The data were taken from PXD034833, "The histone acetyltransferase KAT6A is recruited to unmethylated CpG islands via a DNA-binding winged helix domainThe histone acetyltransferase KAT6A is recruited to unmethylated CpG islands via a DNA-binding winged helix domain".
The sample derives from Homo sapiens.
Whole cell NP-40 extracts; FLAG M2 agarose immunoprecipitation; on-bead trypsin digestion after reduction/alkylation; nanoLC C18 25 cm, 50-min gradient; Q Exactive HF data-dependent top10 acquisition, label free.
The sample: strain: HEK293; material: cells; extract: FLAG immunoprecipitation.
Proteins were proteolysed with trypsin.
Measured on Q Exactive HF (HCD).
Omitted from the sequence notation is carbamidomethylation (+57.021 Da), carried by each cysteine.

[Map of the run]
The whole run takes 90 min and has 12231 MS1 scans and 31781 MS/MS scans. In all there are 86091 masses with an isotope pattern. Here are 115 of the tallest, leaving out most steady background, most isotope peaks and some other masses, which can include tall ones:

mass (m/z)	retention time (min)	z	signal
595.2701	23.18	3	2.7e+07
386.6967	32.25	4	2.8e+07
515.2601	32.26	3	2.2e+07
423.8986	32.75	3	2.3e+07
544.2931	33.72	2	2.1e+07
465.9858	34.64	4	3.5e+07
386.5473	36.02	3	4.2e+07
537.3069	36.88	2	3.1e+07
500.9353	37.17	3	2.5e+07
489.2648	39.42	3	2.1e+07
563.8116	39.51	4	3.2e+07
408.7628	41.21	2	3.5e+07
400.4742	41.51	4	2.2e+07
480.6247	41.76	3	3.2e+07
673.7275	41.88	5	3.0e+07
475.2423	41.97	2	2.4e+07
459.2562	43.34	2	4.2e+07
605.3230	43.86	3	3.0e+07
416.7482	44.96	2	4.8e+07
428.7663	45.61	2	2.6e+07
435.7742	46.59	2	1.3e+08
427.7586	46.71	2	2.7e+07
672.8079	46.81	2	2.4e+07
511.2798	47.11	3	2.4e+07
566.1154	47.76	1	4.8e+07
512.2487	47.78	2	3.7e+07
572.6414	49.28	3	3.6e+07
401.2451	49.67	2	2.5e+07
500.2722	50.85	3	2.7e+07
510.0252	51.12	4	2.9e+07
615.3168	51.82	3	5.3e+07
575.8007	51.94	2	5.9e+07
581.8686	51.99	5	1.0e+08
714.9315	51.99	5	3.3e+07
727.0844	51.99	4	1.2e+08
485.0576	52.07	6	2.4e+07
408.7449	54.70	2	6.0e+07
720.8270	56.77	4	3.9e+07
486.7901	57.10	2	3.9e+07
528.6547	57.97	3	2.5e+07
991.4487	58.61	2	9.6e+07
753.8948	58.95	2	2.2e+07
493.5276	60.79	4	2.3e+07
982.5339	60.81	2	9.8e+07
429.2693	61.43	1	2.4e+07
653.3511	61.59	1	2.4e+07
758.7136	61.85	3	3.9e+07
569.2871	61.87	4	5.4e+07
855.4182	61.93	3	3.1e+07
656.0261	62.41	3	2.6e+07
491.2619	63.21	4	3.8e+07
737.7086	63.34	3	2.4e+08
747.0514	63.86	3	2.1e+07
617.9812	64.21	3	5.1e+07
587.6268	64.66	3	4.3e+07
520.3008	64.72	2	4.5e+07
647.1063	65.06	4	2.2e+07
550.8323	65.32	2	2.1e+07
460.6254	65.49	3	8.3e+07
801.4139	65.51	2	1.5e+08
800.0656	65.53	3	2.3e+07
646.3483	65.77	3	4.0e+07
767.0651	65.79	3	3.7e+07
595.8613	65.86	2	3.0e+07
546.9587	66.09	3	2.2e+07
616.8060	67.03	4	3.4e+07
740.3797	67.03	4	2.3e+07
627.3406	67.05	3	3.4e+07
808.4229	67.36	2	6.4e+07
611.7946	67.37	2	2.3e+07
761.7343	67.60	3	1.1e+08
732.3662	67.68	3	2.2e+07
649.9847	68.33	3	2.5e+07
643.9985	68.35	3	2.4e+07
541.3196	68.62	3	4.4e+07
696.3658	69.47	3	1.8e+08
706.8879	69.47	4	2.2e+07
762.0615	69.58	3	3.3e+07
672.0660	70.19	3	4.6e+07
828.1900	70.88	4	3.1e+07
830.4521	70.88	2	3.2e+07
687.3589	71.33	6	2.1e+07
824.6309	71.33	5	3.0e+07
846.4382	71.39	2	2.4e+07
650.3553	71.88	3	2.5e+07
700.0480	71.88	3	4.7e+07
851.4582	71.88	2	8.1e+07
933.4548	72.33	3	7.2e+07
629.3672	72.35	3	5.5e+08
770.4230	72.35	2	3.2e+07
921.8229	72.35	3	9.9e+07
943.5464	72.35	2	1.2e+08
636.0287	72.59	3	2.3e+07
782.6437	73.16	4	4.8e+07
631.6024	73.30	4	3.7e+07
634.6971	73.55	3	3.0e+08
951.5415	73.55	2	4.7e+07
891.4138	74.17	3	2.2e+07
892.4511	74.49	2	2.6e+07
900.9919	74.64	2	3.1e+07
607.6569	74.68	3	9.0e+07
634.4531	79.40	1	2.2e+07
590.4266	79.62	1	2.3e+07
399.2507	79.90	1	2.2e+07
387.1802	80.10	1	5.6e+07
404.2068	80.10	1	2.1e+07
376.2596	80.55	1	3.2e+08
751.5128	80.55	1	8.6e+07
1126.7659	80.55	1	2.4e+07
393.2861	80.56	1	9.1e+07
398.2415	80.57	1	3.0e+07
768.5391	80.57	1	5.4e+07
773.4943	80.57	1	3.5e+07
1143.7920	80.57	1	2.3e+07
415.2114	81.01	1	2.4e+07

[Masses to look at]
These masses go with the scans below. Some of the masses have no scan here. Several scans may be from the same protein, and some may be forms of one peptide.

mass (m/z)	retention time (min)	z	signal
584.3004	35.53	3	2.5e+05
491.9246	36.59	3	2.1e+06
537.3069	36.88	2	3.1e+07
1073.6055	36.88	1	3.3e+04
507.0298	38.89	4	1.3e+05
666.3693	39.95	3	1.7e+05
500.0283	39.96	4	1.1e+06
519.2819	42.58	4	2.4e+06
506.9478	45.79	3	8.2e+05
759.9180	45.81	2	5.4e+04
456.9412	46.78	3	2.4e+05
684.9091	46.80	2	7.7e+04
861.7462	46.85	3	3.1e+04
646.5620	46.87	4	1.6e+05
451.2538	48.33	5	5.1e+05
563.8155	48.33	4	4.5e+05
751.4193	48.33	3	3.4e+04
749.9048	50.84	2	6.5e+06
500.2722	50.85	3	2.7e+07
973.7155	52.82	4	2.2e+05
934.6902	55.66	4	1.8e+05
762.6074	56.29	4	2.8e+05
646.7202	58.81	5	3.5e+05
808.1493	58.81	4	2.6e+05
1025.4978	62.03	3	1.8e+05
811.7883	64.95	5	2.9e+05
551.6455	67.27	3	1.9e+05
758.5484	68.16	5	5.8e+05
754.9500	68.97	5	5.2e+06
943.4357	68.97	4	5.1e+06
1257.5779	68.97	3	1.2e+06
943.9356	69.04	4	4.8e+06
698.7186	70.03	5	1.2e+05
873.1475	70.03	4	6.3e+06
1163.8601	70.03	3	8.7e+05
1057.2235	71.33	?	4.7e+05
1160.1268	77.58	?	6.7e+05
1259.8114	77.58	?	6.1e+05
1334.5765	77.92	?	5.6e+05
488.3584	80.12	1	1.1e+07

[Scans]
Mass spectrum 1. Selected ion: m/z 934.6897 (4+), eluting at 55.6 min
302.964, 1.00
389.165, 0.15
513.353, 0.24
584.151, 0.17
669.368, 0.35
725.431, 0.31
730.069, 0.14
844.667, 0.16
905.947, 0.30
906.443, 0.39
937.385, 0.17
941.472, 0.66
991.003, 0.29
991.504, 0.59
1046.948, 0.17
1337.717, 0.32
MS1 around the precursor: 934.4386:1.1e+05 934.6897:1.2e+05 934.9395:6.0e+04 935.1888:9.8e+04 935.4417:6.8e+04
Match: SEATQEQYTESEEQLVASEEQPSQDGKPDLPKR selected as M+2, 0.90
Marked peaks:
mz,ion
513.353,y4
725.431,y6
1337.717,y12
669.368,y12^2+
905.947,y16^2+
941.472,y17^2+
991.003,y18^2+
389.165,b4
937.385,b8
906.443,y16^2+ 13C
991.504,y18^2+ 13C

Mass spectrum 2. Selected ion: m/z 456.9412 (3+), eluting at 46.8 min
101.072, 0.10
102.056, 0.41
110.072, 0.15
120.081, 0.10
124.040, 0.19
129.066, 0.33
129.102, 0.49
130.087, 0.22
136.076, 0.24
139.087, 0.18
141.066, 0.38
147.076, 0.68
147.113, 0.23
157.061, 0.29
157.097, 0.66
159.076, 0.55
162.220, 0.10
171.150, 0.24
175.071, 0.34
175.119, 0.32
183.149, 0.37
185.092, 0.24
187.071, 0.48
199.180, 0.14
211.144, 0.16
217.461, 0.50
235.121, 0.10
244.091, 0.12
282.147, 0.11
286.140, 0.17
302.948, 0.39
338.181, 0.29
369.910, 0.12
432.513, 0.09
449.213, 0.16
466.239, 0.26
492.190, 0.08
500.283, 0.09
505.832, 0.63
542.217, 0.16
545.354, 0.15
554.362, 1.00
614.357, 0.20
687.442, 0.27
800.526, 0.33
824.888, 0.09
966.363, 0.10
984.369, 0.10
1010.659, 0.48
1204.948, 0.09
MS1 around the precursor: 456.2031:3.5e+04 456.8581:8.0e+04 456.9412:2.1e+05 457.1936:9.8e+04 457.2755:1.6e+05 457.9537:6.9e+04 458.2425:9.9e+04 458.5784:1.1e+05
Match: SSSPPILTKPTLK, 0.99
Marked peaks:
mz,ion
147.113,y1
687.442,y6
800.526,y7
1010.659,y9
505.832,y9^2+
554.362,y10^2+
369.910,y10^3+
175.071,b2
129.102,y1-H2O
130.087,y1-NH3
545.354,y10-H2O^2+
157.061,b2-H2O
244.091,b3-H2O
147.076,a2
282.147,internal SPP

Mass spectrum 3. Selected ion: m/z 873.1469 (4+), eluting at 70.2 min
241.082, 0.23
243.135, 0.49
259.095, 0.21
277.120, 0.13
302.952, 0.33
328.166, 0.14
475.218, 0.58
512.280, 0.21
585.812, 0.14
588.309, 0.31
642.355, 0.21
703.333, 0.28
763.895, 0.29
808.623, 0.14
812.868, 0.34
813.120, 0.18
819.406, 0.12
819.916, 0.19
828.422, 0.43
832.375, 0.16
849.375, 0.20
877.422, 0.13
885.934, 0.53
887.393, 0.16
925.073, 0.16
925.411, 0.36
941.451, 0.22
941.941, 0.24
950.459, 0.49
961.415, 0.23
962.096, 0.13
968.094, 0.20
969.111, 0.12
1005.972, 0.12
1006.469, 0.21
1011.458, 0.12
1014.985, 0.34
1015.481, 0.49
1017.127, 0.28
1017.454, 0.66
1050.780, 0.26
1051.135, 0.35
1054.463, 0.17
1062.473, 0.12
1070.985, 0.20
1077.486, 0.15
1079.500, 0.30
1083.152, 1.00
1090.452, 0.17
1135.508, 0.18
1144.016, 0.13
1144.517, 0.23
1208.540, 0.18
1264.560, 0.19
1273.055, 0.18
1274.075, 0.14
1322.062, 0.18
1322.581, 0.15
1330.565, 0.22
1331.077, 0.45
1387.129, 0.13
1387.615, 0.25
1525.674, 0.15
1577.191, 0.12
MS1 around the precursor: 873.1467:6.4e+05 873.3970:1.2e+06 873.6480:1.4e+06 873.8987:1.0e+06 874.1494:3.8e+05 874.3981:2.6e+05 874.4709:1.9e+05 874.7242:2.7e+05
Match: LEPTFEIDEEEEEEDENELFPREYFRR, 0.99
Marked peaks:
mz,ion
512.280,y7^2+
585.812,y8^2+
642.355,y9^2+
763.895,y11^2+
828.422,y12^2+
885.934,y13^2+
950.459,y14^2+
1014.985,y15^2+
1079.500,y16^2+
1144.016,y17^2+
1208.540,y18^2+
1273.055,y19^2+
1330.565,y20^2+
887.393,y20^3+
1387.129,y21^2+
925.073,y21^3+
968.094,y22^3+
1017.127,y23^3+
1050.780,y24^3+
1083.152,y25^3+
243.135,b2
588.309,b5
819.406,y12-H2O^2+
819.916,y12-NH3^2+
877.422,y13-NH3^2+
941.451,y14-H2O^2+
941.941,y14-NH3^2+
1005.972,y15-H2O^2+
1006.469,y15-NH3^2+
1070.985,y16-NH3^2+
1135.508,y17-NH3^2+
1264.560,y19-NH3^2+
1322.062,y20-NH3^2+
241.082,internal EE-H2O
259.095,internal EE
277.120,internal FE
475.218,internal EPTF
703.333,internal PTFEID
925.411,y21^3+ 13C
1015.481,y15^2+ 13C
1017.454,y23^3+ 13C
1144.517,y17^2+ 13C
1331.077,y20^2+ 13C

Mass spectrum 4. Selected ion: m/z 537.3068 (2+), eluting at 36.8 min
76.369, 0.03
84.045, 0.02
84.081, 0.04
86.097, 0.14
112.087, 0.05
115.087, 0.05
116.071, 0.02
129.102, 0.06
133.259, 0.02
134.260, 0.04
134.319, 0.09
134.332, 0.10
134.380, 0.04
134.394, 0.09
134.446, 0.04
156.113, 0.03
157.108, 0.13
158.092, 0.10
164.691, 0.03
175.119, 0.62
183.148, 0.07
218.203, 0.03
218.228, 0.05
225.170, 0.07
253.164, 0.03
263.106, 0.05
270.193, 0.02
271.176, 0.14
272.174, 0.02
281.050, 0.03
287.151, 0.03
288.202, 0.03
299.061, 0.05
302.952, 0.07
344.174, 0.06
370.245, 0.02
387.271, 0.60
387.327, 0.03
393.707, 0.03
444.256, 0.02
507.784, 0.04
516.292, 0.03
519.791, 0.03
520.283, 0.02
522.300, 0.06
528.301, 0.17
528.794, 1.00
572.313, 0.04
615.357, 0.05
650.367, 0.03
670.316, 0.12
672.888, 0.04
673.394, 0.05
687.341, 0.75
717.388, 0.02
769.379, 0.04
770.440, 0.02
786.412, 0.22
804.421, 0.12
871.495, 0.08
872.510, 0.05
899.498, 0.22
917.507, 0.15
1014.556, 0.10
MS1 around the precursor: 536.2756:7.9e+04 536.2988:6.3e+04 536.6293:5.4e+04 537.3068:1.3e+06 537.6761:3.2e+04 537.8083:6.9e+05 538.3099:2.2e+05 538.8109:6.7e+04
Match: RLSSQDVLR, 0.99
Marked peaks:
mz,ion
175.119,y1
288.202,y2
387.271,y3
717.388,y6
804.421,y7
917.507,y8
270.193,b2
444.256,b4
572.313,b5
687.341,b6
344.174,b6^2+
786.412,b7
393.707,b7^2+
899.498,b8
157.108,y1-H2O
158.092,y1-NH3
271.176,y2-NH3
370.245,y3-NH3
253.164,b2-NH3
670.316,b6-NH3
769.379,b7-NH3
871.495,a8
528.301,prec-H2O^2+
528.794,prec-NH3^2+
84.045,immonium Q-NH3
86.097,immonium L/I
112.087,immonium R-NH3

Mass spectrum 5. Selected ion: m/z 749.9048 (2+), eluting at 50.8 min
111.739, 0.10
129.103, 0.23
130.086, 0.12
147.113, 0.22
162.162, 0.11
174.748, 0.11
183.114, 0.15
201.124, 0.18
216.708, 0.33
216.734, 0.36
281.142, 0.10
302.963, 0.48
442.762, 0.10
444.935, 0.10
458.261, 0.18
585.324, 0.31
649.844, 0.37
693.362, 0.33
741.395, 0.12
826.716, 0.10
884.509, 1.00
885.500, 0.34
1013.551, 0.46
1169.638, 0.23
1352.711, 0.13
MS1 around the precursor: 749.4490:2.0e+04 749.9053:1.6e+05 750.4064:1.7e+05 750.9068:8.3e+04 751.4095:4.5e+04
Match: LSEGVEPWRGQLK, 0.99
Marked peaks:
mz,ion
147.113,y1
884.509,y7
442.762,y7^2+
1013.551,y8
1169.638,y10
585.324,y10^2+
649.844,y11^2+
693.362,y12^2+
201.124,b2
1352.711,b12
129.103,y1-H2O
130.086,y1-NH3
183.114,b2-H2O
741.395,prec-NH3^2+

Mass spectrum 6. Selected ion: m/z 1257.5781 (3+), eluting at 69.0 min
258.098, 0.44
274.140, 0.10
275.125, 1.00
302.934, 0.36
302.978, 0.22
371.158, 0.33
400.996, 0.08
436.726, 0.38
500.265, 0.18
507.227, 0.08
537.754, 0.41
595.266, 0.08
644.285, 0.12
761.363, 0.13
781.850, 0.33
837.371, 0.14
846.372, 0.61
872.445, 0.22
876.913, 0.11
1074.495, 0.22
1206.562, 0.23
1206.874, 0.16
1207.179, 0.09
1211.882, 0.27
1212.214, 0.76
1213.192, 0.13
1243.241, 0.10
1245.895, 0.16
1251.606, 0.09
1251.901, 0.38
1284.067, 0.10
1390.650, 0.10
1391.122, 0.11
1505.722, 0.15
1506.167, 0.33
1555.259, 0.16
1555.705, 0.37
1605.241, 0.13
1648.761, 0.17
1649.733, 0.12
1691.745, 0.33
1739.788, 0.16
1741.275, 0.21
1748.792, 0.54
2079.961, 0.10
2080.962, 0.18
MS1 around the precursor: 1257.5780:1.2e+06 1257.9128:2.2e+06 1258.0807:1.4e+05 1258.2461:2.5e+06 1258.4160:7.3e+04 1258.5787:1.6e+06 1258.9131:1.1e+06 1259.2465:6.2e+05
Match: HHNSSVVTETISETTEVLDEPFEDSDSERPMPR, 0.90
Marked peaks:
mz,ion
500.265,y4
872.445,y7
436.726,y7^2+
1074.495,y9
537.754,y9^2+
595.266,y10^2+
781.850,y13^2+
1691.745,y14
846.372,y14^2+
1390.650,y24^2+
1748.792,y31^2+
1211.882,y32^3+
275.125,b2
761.363,b7
876.913,b16^2+
2079.961,b19
837.371,y14-H2O^2+
1739.788,y31-H2O^2+
371.158,b3-H2O
644.285,b6-H2O
1741.275,b31-H2O^2+
1251.901,prec-NH3^3+
274.140,internal SSV
1212.214,y32^3+ 13C
2080.962,b19 13C

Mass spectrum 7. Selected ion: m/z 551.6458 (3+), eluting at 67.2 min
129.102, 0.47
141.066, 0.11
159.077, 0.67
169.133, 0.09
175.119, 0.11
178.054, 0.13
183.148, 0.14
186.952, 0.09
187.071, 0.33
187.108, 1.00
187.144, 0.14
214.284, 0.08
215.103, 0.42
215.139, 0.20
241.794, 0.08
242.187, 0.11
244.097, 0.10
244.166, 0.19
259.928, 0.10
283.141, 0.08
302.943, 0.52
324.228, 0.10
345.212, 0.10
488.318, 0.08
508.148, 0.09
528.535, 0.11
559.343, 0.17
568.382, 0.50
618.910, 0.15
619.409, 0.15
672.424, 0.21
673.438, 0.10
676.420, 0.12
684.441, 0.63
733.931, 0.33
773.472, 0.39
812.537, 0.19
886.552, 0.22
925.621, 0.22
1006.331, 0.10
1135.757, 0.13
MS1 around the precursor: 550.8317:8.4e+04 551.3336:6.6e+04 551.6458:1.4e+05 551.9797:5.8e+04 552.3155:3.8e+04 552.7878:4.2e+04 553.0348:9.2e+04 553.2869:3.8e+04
Match: DADDTPILKPVSLLR, 0.99
Marked peaks:
mz,ion
175.119,y1
488.318,y4
684.441,y6
812.537,y7
925.621,y8
1135.757,y10
568.382,y10^2+
618.910,y11^2+
676.420,y12^2+
733.931,y13^2+
187.071,b2
159.077,a2
324.228,internal PIL
619.409,y11^2+ 13C

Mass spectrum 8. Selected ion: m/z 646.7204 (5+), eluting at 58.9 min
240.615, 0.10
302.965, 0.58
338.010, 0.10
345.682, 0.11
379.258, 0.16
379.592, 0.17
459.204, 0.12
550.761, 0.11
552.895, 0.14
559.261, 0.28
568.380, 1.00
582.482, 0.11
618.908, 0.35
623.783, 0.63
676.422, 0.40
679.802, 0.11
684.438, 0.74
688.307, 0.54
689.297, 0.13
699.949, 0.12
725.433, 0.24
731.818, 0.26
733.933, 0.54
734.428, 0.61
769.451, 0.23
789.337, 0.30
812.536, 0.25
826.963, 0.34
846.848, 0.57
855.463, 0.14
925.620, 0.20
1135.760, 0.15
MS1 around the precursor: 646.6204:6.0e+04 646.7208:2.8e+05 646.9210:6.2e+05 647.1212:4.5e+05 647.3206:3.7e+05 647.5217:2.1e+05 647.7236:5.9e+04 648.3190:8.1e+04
Against scan 7, the neutral mass is about 1576.65 Da heavier. The peaks in common include that scan's y6, y7, y8, y10, y10^2+, y11^2+, y12^2+ and y13^2+.
Match: RKSKDEEEDEESDDADDTPILKPVSLLR, 0.90
Marked peaks:
mz,ion
684.438,y6
812.536,y7
925.620,y8
1135.760,y10
568.380,y10^2+
379.258,y10^3+
618.908,y11^2+
676.422,y12^2+
733.933,y13^2+
769.451,y14^2+
826.963,y15^2+
559.261,b9^2+
623.783,b10^2+
688.307,b11^2+
459.204,b11^3+
731.818,b12^2+
789.337,b13^2+
846.848,b14^2+
379.592,y10^3+ 13C
734.428,y13^2+ 13C

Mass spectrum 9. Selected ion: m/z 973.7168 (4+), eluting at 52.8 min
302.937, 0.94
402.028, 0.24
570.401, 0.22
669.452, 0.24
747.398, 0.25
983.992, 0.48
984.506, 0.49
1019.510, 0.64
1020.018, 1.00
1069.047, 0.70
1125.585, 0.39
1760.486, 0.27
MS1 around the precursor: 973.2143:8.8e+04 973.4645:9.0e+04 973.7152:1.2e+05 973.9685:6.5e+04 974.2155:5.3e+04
Match: SEATQEQYTESEEQLVASEEQPSQDGKPDLPKRR selected as M+2, 0.60
Marked peaks:
mz,ion
669.452,y5
747.398,y13^2+
983.992,y17^2+
1019.510,y18^2+
1069.047,y19^2+
1125.585,y20^2+
1020.018,y18^2+ 13C

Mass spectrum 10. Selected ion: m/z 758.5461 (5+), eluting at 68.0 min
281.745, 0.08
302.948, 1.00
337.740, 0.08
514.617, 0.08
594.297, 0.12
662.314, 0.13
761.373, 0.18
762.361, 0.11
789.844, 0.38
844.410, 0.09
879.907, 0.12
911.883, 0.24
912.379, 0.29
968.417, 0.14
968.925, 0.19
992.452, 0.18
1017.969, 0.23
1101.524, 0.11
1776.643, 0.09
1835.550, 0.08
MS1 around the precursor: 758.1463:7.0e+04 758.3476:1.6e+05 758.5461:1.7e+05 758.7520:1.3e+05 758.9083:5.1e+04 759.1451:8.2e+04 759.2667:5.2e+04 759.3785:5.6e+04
Match: HHNSSVVTETISETTEVLDEPFEDSDSERPM(ox)PR selected as M+2, 0.55
Marked peaks:
mz,ion
789.844,y13^2+
911.883,y15^2+
968.417,y16^2+
1017.969,y17^2+
662.314,b6
761.373,b7
844.410,b8-H2O
594.297,b11-H2O^2+
912.379,y15^2+ 13C
968.925,y16^2+ 13C

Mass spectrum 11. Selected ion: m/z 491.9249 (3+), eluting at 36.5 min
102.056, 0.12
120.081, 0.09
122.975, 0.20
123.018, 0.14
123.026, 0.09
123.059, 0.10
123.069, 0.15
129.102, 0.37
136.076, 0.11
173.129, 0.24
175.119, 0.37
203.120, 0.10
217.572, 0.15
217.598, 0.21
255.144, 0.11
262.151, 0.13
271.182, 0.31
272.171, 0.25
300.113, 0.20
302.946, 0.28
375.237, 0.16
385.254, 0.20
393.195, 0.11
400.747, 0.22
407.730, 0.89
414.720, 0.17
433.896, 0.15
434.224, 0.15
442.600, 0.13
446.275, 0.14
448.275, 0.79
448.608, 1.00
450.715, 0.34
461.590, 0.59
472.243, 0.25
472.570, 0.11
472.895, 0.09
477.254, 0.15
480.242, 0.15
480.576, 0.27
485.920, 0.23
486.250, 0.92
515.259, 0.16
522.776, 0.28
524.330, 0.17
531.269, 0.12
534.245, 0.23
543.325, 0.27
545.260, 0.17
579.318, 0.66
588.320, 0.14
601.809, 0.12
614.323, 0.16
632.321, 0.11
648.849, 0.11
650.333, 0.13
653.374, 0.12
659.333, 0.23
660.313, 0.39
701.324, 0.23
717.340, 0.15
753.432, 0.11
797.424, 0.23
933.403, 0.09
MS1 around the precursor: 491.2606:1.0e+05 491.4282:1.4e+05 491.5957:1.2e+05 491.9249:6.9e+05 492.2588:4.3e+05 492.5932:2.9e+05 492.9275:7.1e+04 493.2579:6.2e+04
Match: CRLTEGSERLPR, 0.99
Marked peaks:
mz,ion
175.119,y1
272.171,y2
385.254,y3
271.182,y4^2+
407.730,y7^2+
472.243,y8^2+
522.776,y9^2+
579.318,y10^2+
531.269,b4
660.313,b5
717.340,b6
933.403,b8
545.260,b9^2+
601.809,b10^2+
650.333,b11^2+
255.144,y2-NH3
524.330,y4-NH3
653.374,y5-NH3
797.424,y7-NH3
648.849,y11-NH3^2+
300.113,b2-NH3
632.321,a5
485.920,prec-H2O^3+
486.250,prec-NH3^3+
102.056,immonium E

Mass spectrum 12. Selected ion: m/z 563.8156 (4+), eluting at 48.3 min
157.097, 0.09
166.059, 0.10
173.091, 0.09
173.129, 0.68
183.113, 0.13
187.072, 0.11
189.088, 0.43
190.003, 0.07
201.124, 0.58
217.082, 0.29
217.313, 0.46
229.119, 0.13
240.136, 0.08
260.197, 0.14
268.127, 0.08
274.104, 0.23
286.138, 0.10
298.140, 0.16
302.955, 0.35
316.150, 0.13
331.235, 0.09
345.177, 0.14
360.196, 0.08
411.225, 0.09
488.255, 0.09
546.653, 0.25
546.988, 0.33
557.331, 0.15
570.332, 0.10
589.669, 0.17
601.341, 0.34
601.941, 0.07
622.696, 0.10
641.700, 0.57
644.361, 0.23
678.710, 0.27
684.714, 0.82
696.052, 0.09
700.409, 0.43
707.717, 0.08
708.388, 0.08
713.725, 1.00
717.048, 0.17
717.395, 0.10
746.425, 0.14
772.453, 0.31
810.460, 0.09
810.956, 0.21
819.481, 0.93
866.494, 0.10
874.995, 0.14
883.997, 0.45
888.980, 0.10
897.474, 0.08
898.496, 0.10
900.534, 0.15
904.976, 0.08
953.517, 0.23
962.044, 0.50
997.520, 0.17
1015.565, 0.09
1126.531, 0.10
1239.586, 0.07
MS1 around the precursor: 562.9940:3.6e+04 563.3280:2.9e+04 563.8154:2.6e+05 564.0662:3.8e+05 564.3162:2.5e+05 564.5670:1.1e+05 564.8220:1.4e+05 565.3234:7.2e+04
Against scan 5, the neutral mass is about 753.44 Da heavier. Shared peaks include that scan's b2. Moved by the same mass, divided by the ion's charge: that scan's y7^2+ to 819.481 (y14^2+ here), y10^2+ to 962.044 (y17^2+ here).
Match: LSEGVEPWRGQLKKSPEALK, 0.99
Marked peaks:
mz,ion
260.197,y2
331.235,y3
557.331,y5
644.361,y6
772.453,y7
819.481,y14^2+
546.653,y14^3+
883.997,y15^2+
589.669,y15^3+
622.696,y16^3+
962.044,y17^2+
641.700,y17^3+
684.714,y18^3+
713.725,y19^3+
201.124,b2
810.956,y14-NH3^2+
874.995,y15-H2O^2+
183.113,b2-H2O
173.129,a2
157.097,internal GV
187.072,internal EG
189.088,internal SE-CO
217.082,internal SE
229.119,internal VE
268.127,internal EGV-H2O
274.104,internal SEG
286.138,internal EGV
298.140,internal PEA
411.225,internal PEAL
546.988,y14^3+ 13C

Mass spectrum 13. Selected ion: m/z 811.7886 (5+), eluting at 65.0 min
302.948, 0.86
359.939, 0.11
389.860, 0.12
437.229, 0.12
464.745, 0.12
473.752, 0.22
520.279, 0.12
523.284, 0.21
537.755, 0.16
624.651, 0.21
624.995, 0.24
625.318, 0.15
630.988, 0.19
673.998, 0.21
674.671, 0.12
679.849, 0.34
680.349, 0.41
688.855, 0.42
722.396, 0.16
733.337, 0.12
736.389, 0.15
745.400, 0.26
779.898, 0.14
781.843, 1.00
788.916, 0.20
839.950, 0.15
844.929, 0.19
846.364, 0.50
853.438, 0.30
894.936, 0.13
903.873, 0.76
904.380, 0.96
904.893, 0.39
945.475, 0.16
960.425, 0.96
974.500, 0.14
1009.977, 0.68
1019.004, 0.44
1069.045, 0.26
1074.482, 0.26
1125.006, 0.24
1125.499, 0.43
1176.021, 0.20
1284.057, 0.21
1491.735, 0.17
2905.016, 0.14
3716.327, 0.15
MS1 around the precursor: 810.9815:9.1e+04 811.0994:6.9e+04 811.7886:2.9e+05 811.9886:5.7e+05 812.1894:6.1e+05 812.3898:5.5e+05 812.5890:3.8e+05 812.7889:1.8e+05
Against scan 6, this peptide measures about 284.19 Da heavier. The peaks in common include scan 6's y9, y9^2+, y13^2+ and y14^2+. Shifted by that mass, divided by the ion's charge: scan 6's b16^2+ to 1019.004 (b18^2+ here).
Match: RKHHNSSVVTETISETTEVLDEPFEDSDSERPMPR, 0.90
Marked peaks:
mz,ion
1074.482,y9
537.755,y9^2+
781.843,y13^2+
846.364,y14^2+
903.873,y15^2+
960.425,y16^2+
1009.977,y17^2+
1125.006,y19^2+
473.752,b8^2+
523.284,b9^2+
688.855,b12^2+
745.400,b13^2+
788.916,b14^2+
853.438,b15^2+
1019.004,b18^2+
464.745,b8-H2O^2+
679.849,b12-H2O^2+
680.349,b12-NH3^2+
736.389,b13-H2O^2+
779.898,b14-H2O^2+
844.929,b15-NH3^2+
894.936,b16-H2O^2+
945.475,b17-H2O^2+
904.380,y15^2+ 13C
1125.499,y19^2+ 13C

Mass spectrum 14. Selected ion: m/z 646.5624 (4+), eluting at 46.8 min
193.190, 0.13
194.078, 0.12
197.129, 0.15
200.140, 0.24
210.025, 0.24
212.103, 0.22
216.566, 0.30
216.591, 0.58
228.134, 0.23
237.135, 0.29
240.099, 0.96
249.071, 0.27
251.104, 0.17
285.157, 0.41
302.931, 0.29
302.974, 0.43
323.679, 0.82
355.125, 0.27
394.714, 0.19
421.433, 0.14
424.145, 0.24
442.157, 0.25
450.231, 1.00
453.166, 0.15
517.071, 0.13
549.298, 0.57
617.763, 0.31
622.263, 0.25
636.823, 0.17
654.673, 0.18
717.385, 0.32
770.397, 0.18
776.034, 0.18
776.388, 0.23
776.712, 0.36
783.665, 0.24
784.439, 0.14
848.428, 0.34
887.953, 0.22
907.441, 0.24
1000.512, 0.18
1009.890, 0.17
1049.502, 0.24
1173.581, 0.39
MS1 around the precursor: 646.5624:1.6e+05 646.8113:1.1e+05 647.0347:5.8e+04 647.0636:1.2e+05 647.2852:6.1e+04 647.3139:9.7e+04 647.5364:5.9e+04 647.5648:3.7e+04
Match: EQDSYSVESEKKPEVMAPVSSTR, 0.90
Marked peaks:
mz,ion
450.231,y4
549.298,y5
323.679,y6^2+
717.385,y7
848.428,y8
1173.581,y11
887.953,y16^2+
776.034,y21^3+
240.099,b2-H2O
355.125,b3-H2O
442.157,b4-H2O
197.129,internal PV
251.104,internal SY

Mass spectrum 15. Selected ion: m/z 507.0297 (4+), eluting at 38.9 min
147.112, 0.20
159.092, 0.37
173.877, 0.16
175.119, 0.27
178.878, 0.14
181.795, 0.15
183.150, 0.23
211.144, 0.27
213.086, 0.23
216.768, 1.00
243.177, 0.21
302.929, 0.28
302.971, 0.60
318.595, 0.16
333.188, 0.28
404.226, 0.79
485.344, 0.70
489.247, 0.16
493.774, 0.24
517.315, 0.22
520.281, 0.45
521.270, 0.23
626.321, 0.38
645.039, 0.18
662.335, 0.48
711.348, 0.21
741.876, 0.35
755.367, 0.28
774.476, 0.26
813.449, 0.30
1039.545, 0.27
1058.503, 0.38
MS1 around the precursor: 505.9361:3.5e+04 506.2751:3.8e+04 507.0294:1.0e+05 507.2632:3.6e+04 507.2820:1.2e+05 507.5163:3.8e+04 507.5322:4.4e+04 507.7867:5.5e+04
Match: RDVKNSPLEPDTSTPLKK, 0.60
Marked peaks:
mz,ion
147.112,y1
485.344,y4
243.177,y4^2+
774.476,y7
493.774,y9^2+
1039.545,b9
520.281,b9^2+
626.321,b11^2+
711.348,b13-H2O^2+

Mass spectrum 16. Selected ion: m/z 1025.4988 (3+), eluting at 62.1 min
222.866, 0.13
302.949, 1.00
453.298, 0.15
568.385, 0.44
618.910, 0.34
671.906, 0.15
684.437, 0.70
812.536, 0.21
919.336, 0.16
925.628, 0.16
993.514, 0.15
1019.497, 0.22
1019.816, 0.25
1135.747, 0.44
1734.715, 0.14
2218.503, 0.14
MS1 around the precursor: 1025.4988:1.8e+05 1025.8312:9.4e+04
Match: KSKDEEEDEESDDADDTPILKPVSLLR selected as M+1, 0.60
Marked peaks:
mz,ion
684.437,y6
812.536,y7
925.628,y8
1135.747,y10
568.385,y10^2+
618.910,y11^2+
919.336,b16^2+
1019.497,prec-NH3^3+

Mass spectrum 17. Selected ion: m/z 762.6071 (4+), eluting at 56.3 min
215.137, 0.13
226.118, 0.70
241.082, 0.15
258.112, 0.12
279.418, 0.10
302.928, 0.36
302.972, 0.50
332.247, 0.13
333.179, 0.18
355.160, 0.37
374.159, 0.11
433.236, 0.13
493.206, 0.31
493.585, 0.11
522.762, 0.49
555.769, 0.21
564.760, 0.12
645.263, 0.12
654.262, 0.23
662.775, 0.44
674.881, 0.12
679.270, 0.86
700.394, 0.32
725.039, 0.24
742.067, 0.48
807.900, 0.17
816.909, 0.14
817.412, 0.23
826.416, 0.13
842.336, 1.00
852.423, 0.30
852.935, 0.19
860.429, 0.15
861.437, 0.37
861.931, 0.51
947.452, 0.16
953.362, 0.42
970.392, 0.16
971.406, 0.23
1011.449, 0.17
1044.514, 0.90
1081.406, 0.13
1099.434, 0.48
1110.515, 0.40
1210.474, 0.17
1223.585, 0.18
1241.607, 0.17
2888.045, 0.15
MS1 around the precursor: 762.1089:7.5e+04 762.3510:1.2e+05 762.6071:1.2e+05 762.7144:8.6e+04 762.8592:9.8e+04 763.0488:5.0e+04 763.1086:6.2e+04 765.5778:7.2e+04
Match: FGDKDSKLLLEETSSAPQEQYGECGEK selected as M+2, 0.90
Marked peaks:
mz,ion
333.179,y3
493.206,y4
679.270,y6
842.336,y7
970.392,y8
1099.434,y9
662.775,y11^2+
861.437,b16^2+
953.362,y8-NH3
1210.474,y10-NH3
654.262,y11-NH3^2+
816.909,b15-H2O^2+
852.423,b16-H2O^2+
226.118,internal PQ
355.160,internal PQE
817.412,b15-H2O^2+ 13C
861.931,b16^2+ 13C

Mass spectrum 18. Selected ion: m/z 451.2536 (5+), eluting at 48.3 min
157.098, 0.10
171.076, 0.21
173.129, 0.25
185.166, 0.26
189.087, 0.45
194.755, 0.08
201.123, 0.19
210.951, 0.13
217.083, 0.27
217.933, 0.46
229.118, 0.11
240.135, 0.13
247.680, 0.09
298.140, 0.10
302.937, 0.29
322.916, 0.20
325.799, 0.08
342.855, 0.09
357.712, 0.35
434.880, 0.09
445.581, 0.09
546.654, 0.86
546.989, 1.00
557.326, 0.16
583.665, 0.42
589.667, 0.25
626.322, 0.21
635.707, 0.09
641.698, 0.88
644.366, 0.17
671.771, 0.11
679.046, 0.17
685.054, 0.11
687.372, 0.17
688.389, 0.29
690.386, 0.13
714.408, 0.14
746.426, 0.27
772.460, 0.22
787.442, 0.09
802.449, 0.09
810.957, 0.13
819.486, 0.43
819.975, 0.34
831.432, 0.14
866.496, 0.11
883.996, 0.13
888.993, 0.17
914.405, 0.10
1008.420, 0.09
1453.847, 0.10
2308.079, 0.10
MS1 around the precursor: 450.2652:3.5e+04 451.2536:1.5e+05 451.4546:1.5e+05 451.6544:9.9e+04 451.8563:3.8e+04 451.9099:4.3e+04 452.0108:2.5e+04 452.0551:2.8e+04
The same neutral mass as scan 12, in a different charge state and at about the same time. Recurring here: scan 12's y5, y6, y7, y14^2+, y14^3+, y15^2+, y15^3+ and y17^3+.
Match: LSEGVEPWRGQLKKSPEALK, 0.90
Marked peaks:
mz,ion
557.326,y5
644.366,y6
772.460,y7
819.486,y14^2+
546.654,y14^3+
883.996,y15^2+
589.667,y15^3+
641.698,y17^3+
201.123,b2
810.957,y14-NH3^2+
173.129,a2
298.140,internal PEA
546.989,y14^3+ 13C

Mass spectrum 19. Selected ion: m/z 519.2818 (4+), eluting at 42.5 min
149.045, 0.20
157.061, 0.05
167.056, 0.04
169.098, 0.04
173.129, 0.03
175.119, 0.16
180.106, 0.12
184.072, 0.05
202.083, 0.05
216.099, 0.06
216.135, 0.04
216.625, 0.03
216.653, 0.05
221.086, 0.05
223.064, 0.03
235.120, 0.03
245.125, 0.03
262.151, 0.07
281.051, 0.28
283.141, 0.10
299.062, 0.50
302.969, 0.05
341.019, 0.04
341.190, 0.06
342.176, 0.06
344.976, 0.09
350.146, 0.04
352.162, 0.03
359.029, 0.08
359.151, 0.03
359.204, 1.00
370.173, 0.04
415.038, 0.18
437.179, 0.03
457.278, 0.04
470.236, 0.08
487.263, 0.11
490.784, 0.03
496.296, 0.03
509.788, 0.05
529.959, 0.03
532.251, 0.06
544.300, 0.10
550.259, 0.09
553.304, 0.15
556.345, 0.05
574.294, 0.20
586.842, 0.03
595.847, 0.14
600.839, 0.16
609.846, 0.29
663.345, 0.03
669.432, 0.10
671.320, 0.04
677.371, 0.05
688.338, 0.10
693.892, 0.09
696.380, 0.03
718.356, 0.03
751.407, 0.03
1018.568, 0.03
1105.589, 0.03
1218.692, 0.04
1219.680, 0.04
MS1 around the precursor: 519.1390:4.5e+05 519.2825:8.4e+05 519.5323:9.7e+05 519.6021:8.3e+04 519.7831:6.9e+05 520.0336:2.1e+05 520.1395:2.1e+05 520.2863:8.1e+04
Match: LSKQVLPHDSLPANSQPSR, 0.99
Marked peaks:
mz,ion
175.119,y1
262.151,y2
359.204,y3
180.106,y3^2+
487.263,y4
574.294,y5
688.338,y6
457.278,b4
556.345,b5
669.432,b6
1018.568,b9
509.788,b9^2+
553.304,b10^2+
1218.692,b11
609.846,b11^2+
693.892,b13^2+
529.959,b15^3+
245.125,y2-NH3
341.190,y3-H2O
342.176,y3-NH3
470.236,y4-NH3
544.300,b10-H2O^2+
600.839,b11-H2O^2+
173.129,a2
169.098,internal PA
184.072,internal NS-H2O
202.083,internal NS
216.099,internal SQ
216.135,internal SK
235.120,internal PH
283.141,internal PAN
350.146,internal PHD
370.173,internal PANS
437.179,internal PHDS
550.259,internal PHDSL

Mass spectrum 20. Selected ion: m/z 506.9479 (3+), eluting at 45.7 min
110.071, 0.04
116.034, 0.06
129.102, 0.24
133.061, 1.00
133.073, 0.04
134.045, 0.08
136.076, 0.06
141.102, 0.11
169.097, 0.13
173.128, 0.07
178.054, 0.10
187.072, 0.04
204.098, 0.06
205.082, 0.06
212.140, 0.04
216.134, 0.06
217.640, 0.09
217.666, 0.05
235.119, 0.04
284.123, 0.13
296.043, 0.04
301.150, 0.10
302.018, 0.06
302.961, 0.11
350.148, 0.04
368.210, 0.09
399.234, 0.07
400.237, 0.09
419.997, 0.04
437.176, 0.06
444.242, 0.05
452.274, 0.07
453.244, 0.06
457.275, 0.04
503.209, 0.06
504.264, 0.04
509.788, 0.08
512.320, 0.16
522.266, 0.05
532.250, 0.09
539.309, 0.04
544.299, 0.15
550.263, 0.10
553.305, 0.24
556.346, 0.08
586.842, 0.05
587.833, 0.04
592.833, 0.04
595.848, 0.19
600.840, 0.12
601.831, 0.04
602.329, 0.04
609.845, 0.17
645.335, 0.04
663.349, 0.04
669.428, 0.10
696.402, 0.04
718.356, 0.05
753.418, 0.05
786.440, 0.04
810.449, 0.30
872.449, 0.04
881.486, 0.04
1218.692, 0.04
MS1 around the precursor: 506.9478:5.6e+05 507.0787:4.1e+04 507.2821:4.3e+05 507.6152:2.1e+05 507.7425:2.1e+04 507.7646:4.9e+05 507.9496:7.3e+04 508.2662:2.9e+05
Against scan 19, the neutral mass is about 555.28 Da lighter. Recurring here: scan 19's b4, b5, b6, b9^2+, b10^2+, b11 and b11^2+. Shifted by that mass: scan 19's y6 to 133.061 (y1 here).
Match: LSKQVLPHDSLPAN, 0.99
Marked peaks:
mz,ion
133.061,y1
204.098,y2
301.150,y3
457.275,b4
556.346,b5
669.428,b6
452.274,b8^2+
509.788,b9^2+
553.305,b10^2+
1218.692,b11
609.845,b11^2+
116.034,y1-NH3
187.072,y2-NH3
284.123,y3-NH3
544.299,b10-H2O^2+
600.840,b11-H2O^2+
173.128,a2
141.102,internal PA-CO
169.097,internal PA
216.134,internal SK
235.119,internal PH
350.148,internal PHD
437.176,internal PHDS
550.263,internal PHDSL
110.071,immonium H

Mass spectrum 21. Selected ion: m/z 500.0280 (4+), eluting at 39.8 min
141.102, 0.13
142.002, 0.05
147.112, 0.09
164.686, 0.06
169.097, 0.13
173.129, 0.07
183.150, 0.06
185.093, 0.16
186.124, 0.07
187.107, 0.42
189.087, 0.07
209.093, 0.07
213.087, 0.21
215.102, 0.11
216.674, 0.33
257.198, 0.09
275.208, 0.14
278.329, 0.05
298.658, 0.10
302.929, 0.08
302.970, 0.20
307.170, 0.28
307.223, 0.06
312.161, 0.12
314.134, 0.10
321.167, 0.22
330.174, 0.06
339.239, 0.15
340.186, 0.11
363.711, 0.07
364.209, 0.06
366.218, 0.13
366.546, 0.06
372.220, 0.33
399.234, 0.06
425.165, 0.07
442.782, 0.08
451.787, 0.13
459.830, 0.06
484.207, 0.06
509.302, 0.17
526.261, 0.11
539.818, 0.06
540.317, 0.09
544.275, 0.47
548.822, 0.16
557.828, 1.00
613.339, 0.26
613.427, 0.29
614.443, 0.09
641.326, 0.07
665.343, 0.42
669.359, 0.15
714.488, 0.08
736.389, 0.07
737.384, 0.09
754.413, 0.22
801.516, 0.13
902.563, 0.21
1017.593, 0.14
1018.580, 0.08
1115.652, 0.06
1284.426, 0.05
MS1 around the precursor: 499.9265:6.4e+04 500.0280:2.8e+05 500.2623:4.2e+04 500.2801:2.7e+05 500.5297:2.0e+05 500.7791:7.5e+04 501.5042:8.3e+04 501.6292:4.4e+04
Match: DVKNSPLEPDTSTPLKKK, 0.99
Marked peaks:
mz,ion
147.112,y1
275.208,y2
307.223,y5^2+
714.488,y6
801.516,y7
902.563,y8
451.787,y8^2+
1017.593,y9
509.302,y9^2+
557.828,y10^2+
372.220,y10^3+
215.102,b2
544.275,b5
641.326,b6
321.167,b6^2+
754.413,b7
257.198,y2-H2O
442.782,y8-H2O^2+
548.822,y10-H2O^2+
613.339,y11-H2O^2+
526.261,b5-H2O
312.161,b6-H2O^2+
736.389,b7-H2O
737.384,b7-NH3
187.107,a2
185.093,internal SP
189.087,internal TS
213.087,internal PD
314.134,internal PDT
330.174,internal KNS
339.239,internal PLK
340.186,internal PLE

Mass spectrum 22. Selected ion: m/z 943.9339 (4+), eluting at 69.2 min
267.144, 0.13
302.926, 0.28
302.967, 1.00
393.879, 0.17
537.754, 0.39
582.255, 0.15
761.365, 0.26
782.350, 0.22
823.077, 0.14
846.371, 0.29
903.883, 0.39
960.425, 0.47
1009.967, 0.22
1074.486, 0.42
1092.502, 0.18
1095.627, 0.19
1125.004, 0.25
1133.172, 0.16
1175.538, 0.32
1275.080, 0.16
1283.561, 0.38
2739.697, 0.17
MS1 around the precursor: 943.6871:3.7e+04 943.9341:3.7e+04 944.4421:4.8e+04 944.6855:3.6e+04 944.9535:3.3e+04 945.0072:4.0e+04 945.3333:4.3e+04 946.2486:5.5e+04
Match: HHNSSVVTETISETTEVLDEPFEDSDSERPMPR selected as M+2, 0.90
Marked peaks:
mz,ion
1074.486,y9
537.754,y9^2+
846.371,y14^2+
903.883,y15^2+
960.425,y16^2+
1009.967,y17^2+
1125.004,y19^2+
1175.538,y20^2+
1283.561,y22^2+
761.365,b7
1092.502,b10

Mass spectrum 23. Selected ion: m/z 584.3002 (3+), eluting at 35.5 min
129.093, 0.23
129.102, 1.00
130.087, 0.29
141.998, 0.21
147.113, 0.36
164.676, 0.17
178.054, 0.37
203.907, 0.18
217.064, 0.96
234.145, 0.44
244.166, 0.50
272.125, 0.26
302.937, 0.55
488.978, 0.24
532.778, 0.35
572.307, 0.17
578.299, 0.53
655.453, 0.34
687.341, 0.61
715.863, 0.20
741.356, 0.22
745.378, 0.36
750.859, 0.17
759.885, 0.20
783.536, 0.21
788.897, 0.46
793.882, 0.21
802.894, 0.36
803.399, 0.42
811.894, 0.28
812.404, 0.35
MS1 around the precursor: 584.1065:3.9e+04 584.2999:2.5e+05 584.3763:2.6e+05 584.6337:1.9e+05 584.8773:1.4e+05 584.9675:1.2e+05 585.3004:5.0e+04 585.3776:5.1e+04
Match: RLSSQDVLRCQSSSK, 0.90
Marked peaks:
mz,ion
147.113,y1
234.145,y2
532.778,y9^2+
741.356,y13^2+
572.307,b5
687.341,b6
715.863,b12^2+
802.894,b14^2+
129.102,y1-H2O
130.087,y1-NH3
788.897,y14-H2O^2+
750.859,b13-NH3^2+
793.882,b14-H2O^2+
578.299,prec-H2O^3+
803.399,b14^2+ 13C

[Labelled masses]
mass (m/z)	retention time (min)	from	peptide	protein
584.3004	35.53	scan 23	RLSSQDVLRCQSSSK	KAT6A
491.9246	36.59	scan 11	CRLTEGSERLPR	KAT6A
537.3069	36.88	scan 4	RLSSQDVLR	KAT6A
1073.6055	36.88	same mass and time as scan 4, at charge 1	RLSSQDVLR	KAT6A
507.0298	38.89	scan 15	RDVKNSPLEPDTSTPLKK (uncertain)	KAT6A, if the peptide is right
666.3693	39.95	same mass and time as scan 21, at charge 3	DVKNSPLEPDTSTPLKKK	KAT6A
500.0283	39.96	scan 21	DVKNSPLEPDTSTPLKKK	KAT6A
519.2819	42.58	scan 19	LSKQVLPHDSLPANSQPSR	KAT6A
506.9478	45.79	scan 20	LSKQVLPHDSLPAN	KAT6A
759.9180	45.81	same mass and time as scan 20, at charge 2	LSKQVLPHDSLPAN	KAT6A
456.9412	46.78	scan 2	SSSPPILTKPTLK	KAT6A
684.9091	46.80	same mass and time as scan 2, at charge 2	SSSPPILTKPTLK	KAT6A
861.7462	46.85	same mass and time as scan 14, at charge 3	EQDSYSVESEKKPEVMAPVSSTR	KAT6A
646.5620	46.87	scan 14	EQDSYSVESEKKPEVMAPVSSTR	KAT6A
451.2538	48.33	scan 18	LSEGVEPWRGQLKKSPEALK	KAT6A
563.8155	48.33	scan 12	LSEGVEPWRGQLKKSPEALK	KAT6A
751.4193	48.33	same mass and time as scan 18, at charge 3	LSEGVEPWRGQLKKSPEALK	KAT6A
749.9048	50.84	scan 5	LSEGVEPWRGQLK	KAT6A
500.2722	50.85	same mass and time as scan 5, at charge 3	LSEGVEPWRGQLK	KAT6A
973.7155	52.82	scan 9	SEATQEQYTESEEQLVASEEQPSQDGKPDLPKRR selected as M+2 (uncertain)	KAT6A, if the peptide is right
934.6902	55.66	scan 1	SEATQEQYTESEEQLVASEEQPSQDGKPDLPKR selected as M+2	KAT6A
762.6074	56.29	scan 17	FGDKDSKLLLEETSSAPQEQYGECGEK selected as M+2	KAT6A
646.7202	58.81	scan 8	RKSKDEEEDEESDDADDTPILKPVSLLR	KAT6A
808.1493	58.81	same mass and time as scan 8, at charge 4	RKSKDEEEDEESDDADDTPILKPVSLLR	KAT6A
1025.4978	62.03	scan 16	KSKDEEEDEESDDADDTPILKPVSLLR selected as M+1 (uncertain)	KAT6A, if the peptide is right
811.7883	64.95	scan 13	RKHHNSSVVTETISETTEVLDEPFEDSDSERPMPR	KAT6A
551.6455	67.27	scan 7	DADDTPILKPVSLLR	KAT6A
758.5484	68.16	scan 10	HHNSSVVTETISETTEVLDEPFEDSDSERPM(ox)PR selected as M+2 (uncertain)	KAT6A, if the peptide is right
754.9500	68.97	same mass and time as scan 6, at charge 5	HHNSSVVTETISETTEVLDEPFEDSDSERPMPR	KAT6A
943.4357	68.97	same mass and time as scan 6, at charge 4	HHNSSVVTETISETTEVLDEPFEDSDSERPMPR	KAT6A
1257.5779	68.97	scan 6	HHNSSVVTETISETTEVLDEPFEDSDSERPMPR	KAT6A
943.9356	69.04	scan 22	HHNSSVVTETISETTEVLDEPFEDSDSERPMPR selected as M+2	KAT6A
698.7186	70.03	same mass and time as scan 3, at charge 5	LEPTFEIDEEEEEEDENELFPREYFRR	KAT6A
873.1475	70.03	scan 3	LEPTFEIDEEEEEEDENELFPREYFRR	KAT6A
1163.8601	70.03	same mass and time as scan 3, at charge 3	LEPTFEIDEEEEEEDENELFPREYFRR	KAT6A
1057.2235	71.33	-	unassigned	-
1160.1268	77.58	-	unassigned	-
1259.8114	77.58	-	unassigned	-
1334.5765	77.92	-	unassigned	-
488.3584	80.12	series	likely a PEG-type polymer or detergent, one of a series 44.026 Da apart in neutral mass	-

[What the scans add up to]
- Scans 1, 2, 3, 4, 5, 6, 7, 8, 11, 12, 13, 14, 17, 18, 19, 20, 21, 22 and 23: 17 peptides of Histone acetyltransferase KAT6A (KAT6A, Q92794). These scans cover residues 823-864, 879-938, 940-971, 999-1011, 1026-1129 and 1132-1149 of its 2004 residues. Scans 9, 10, 15 and 16 may belong here too.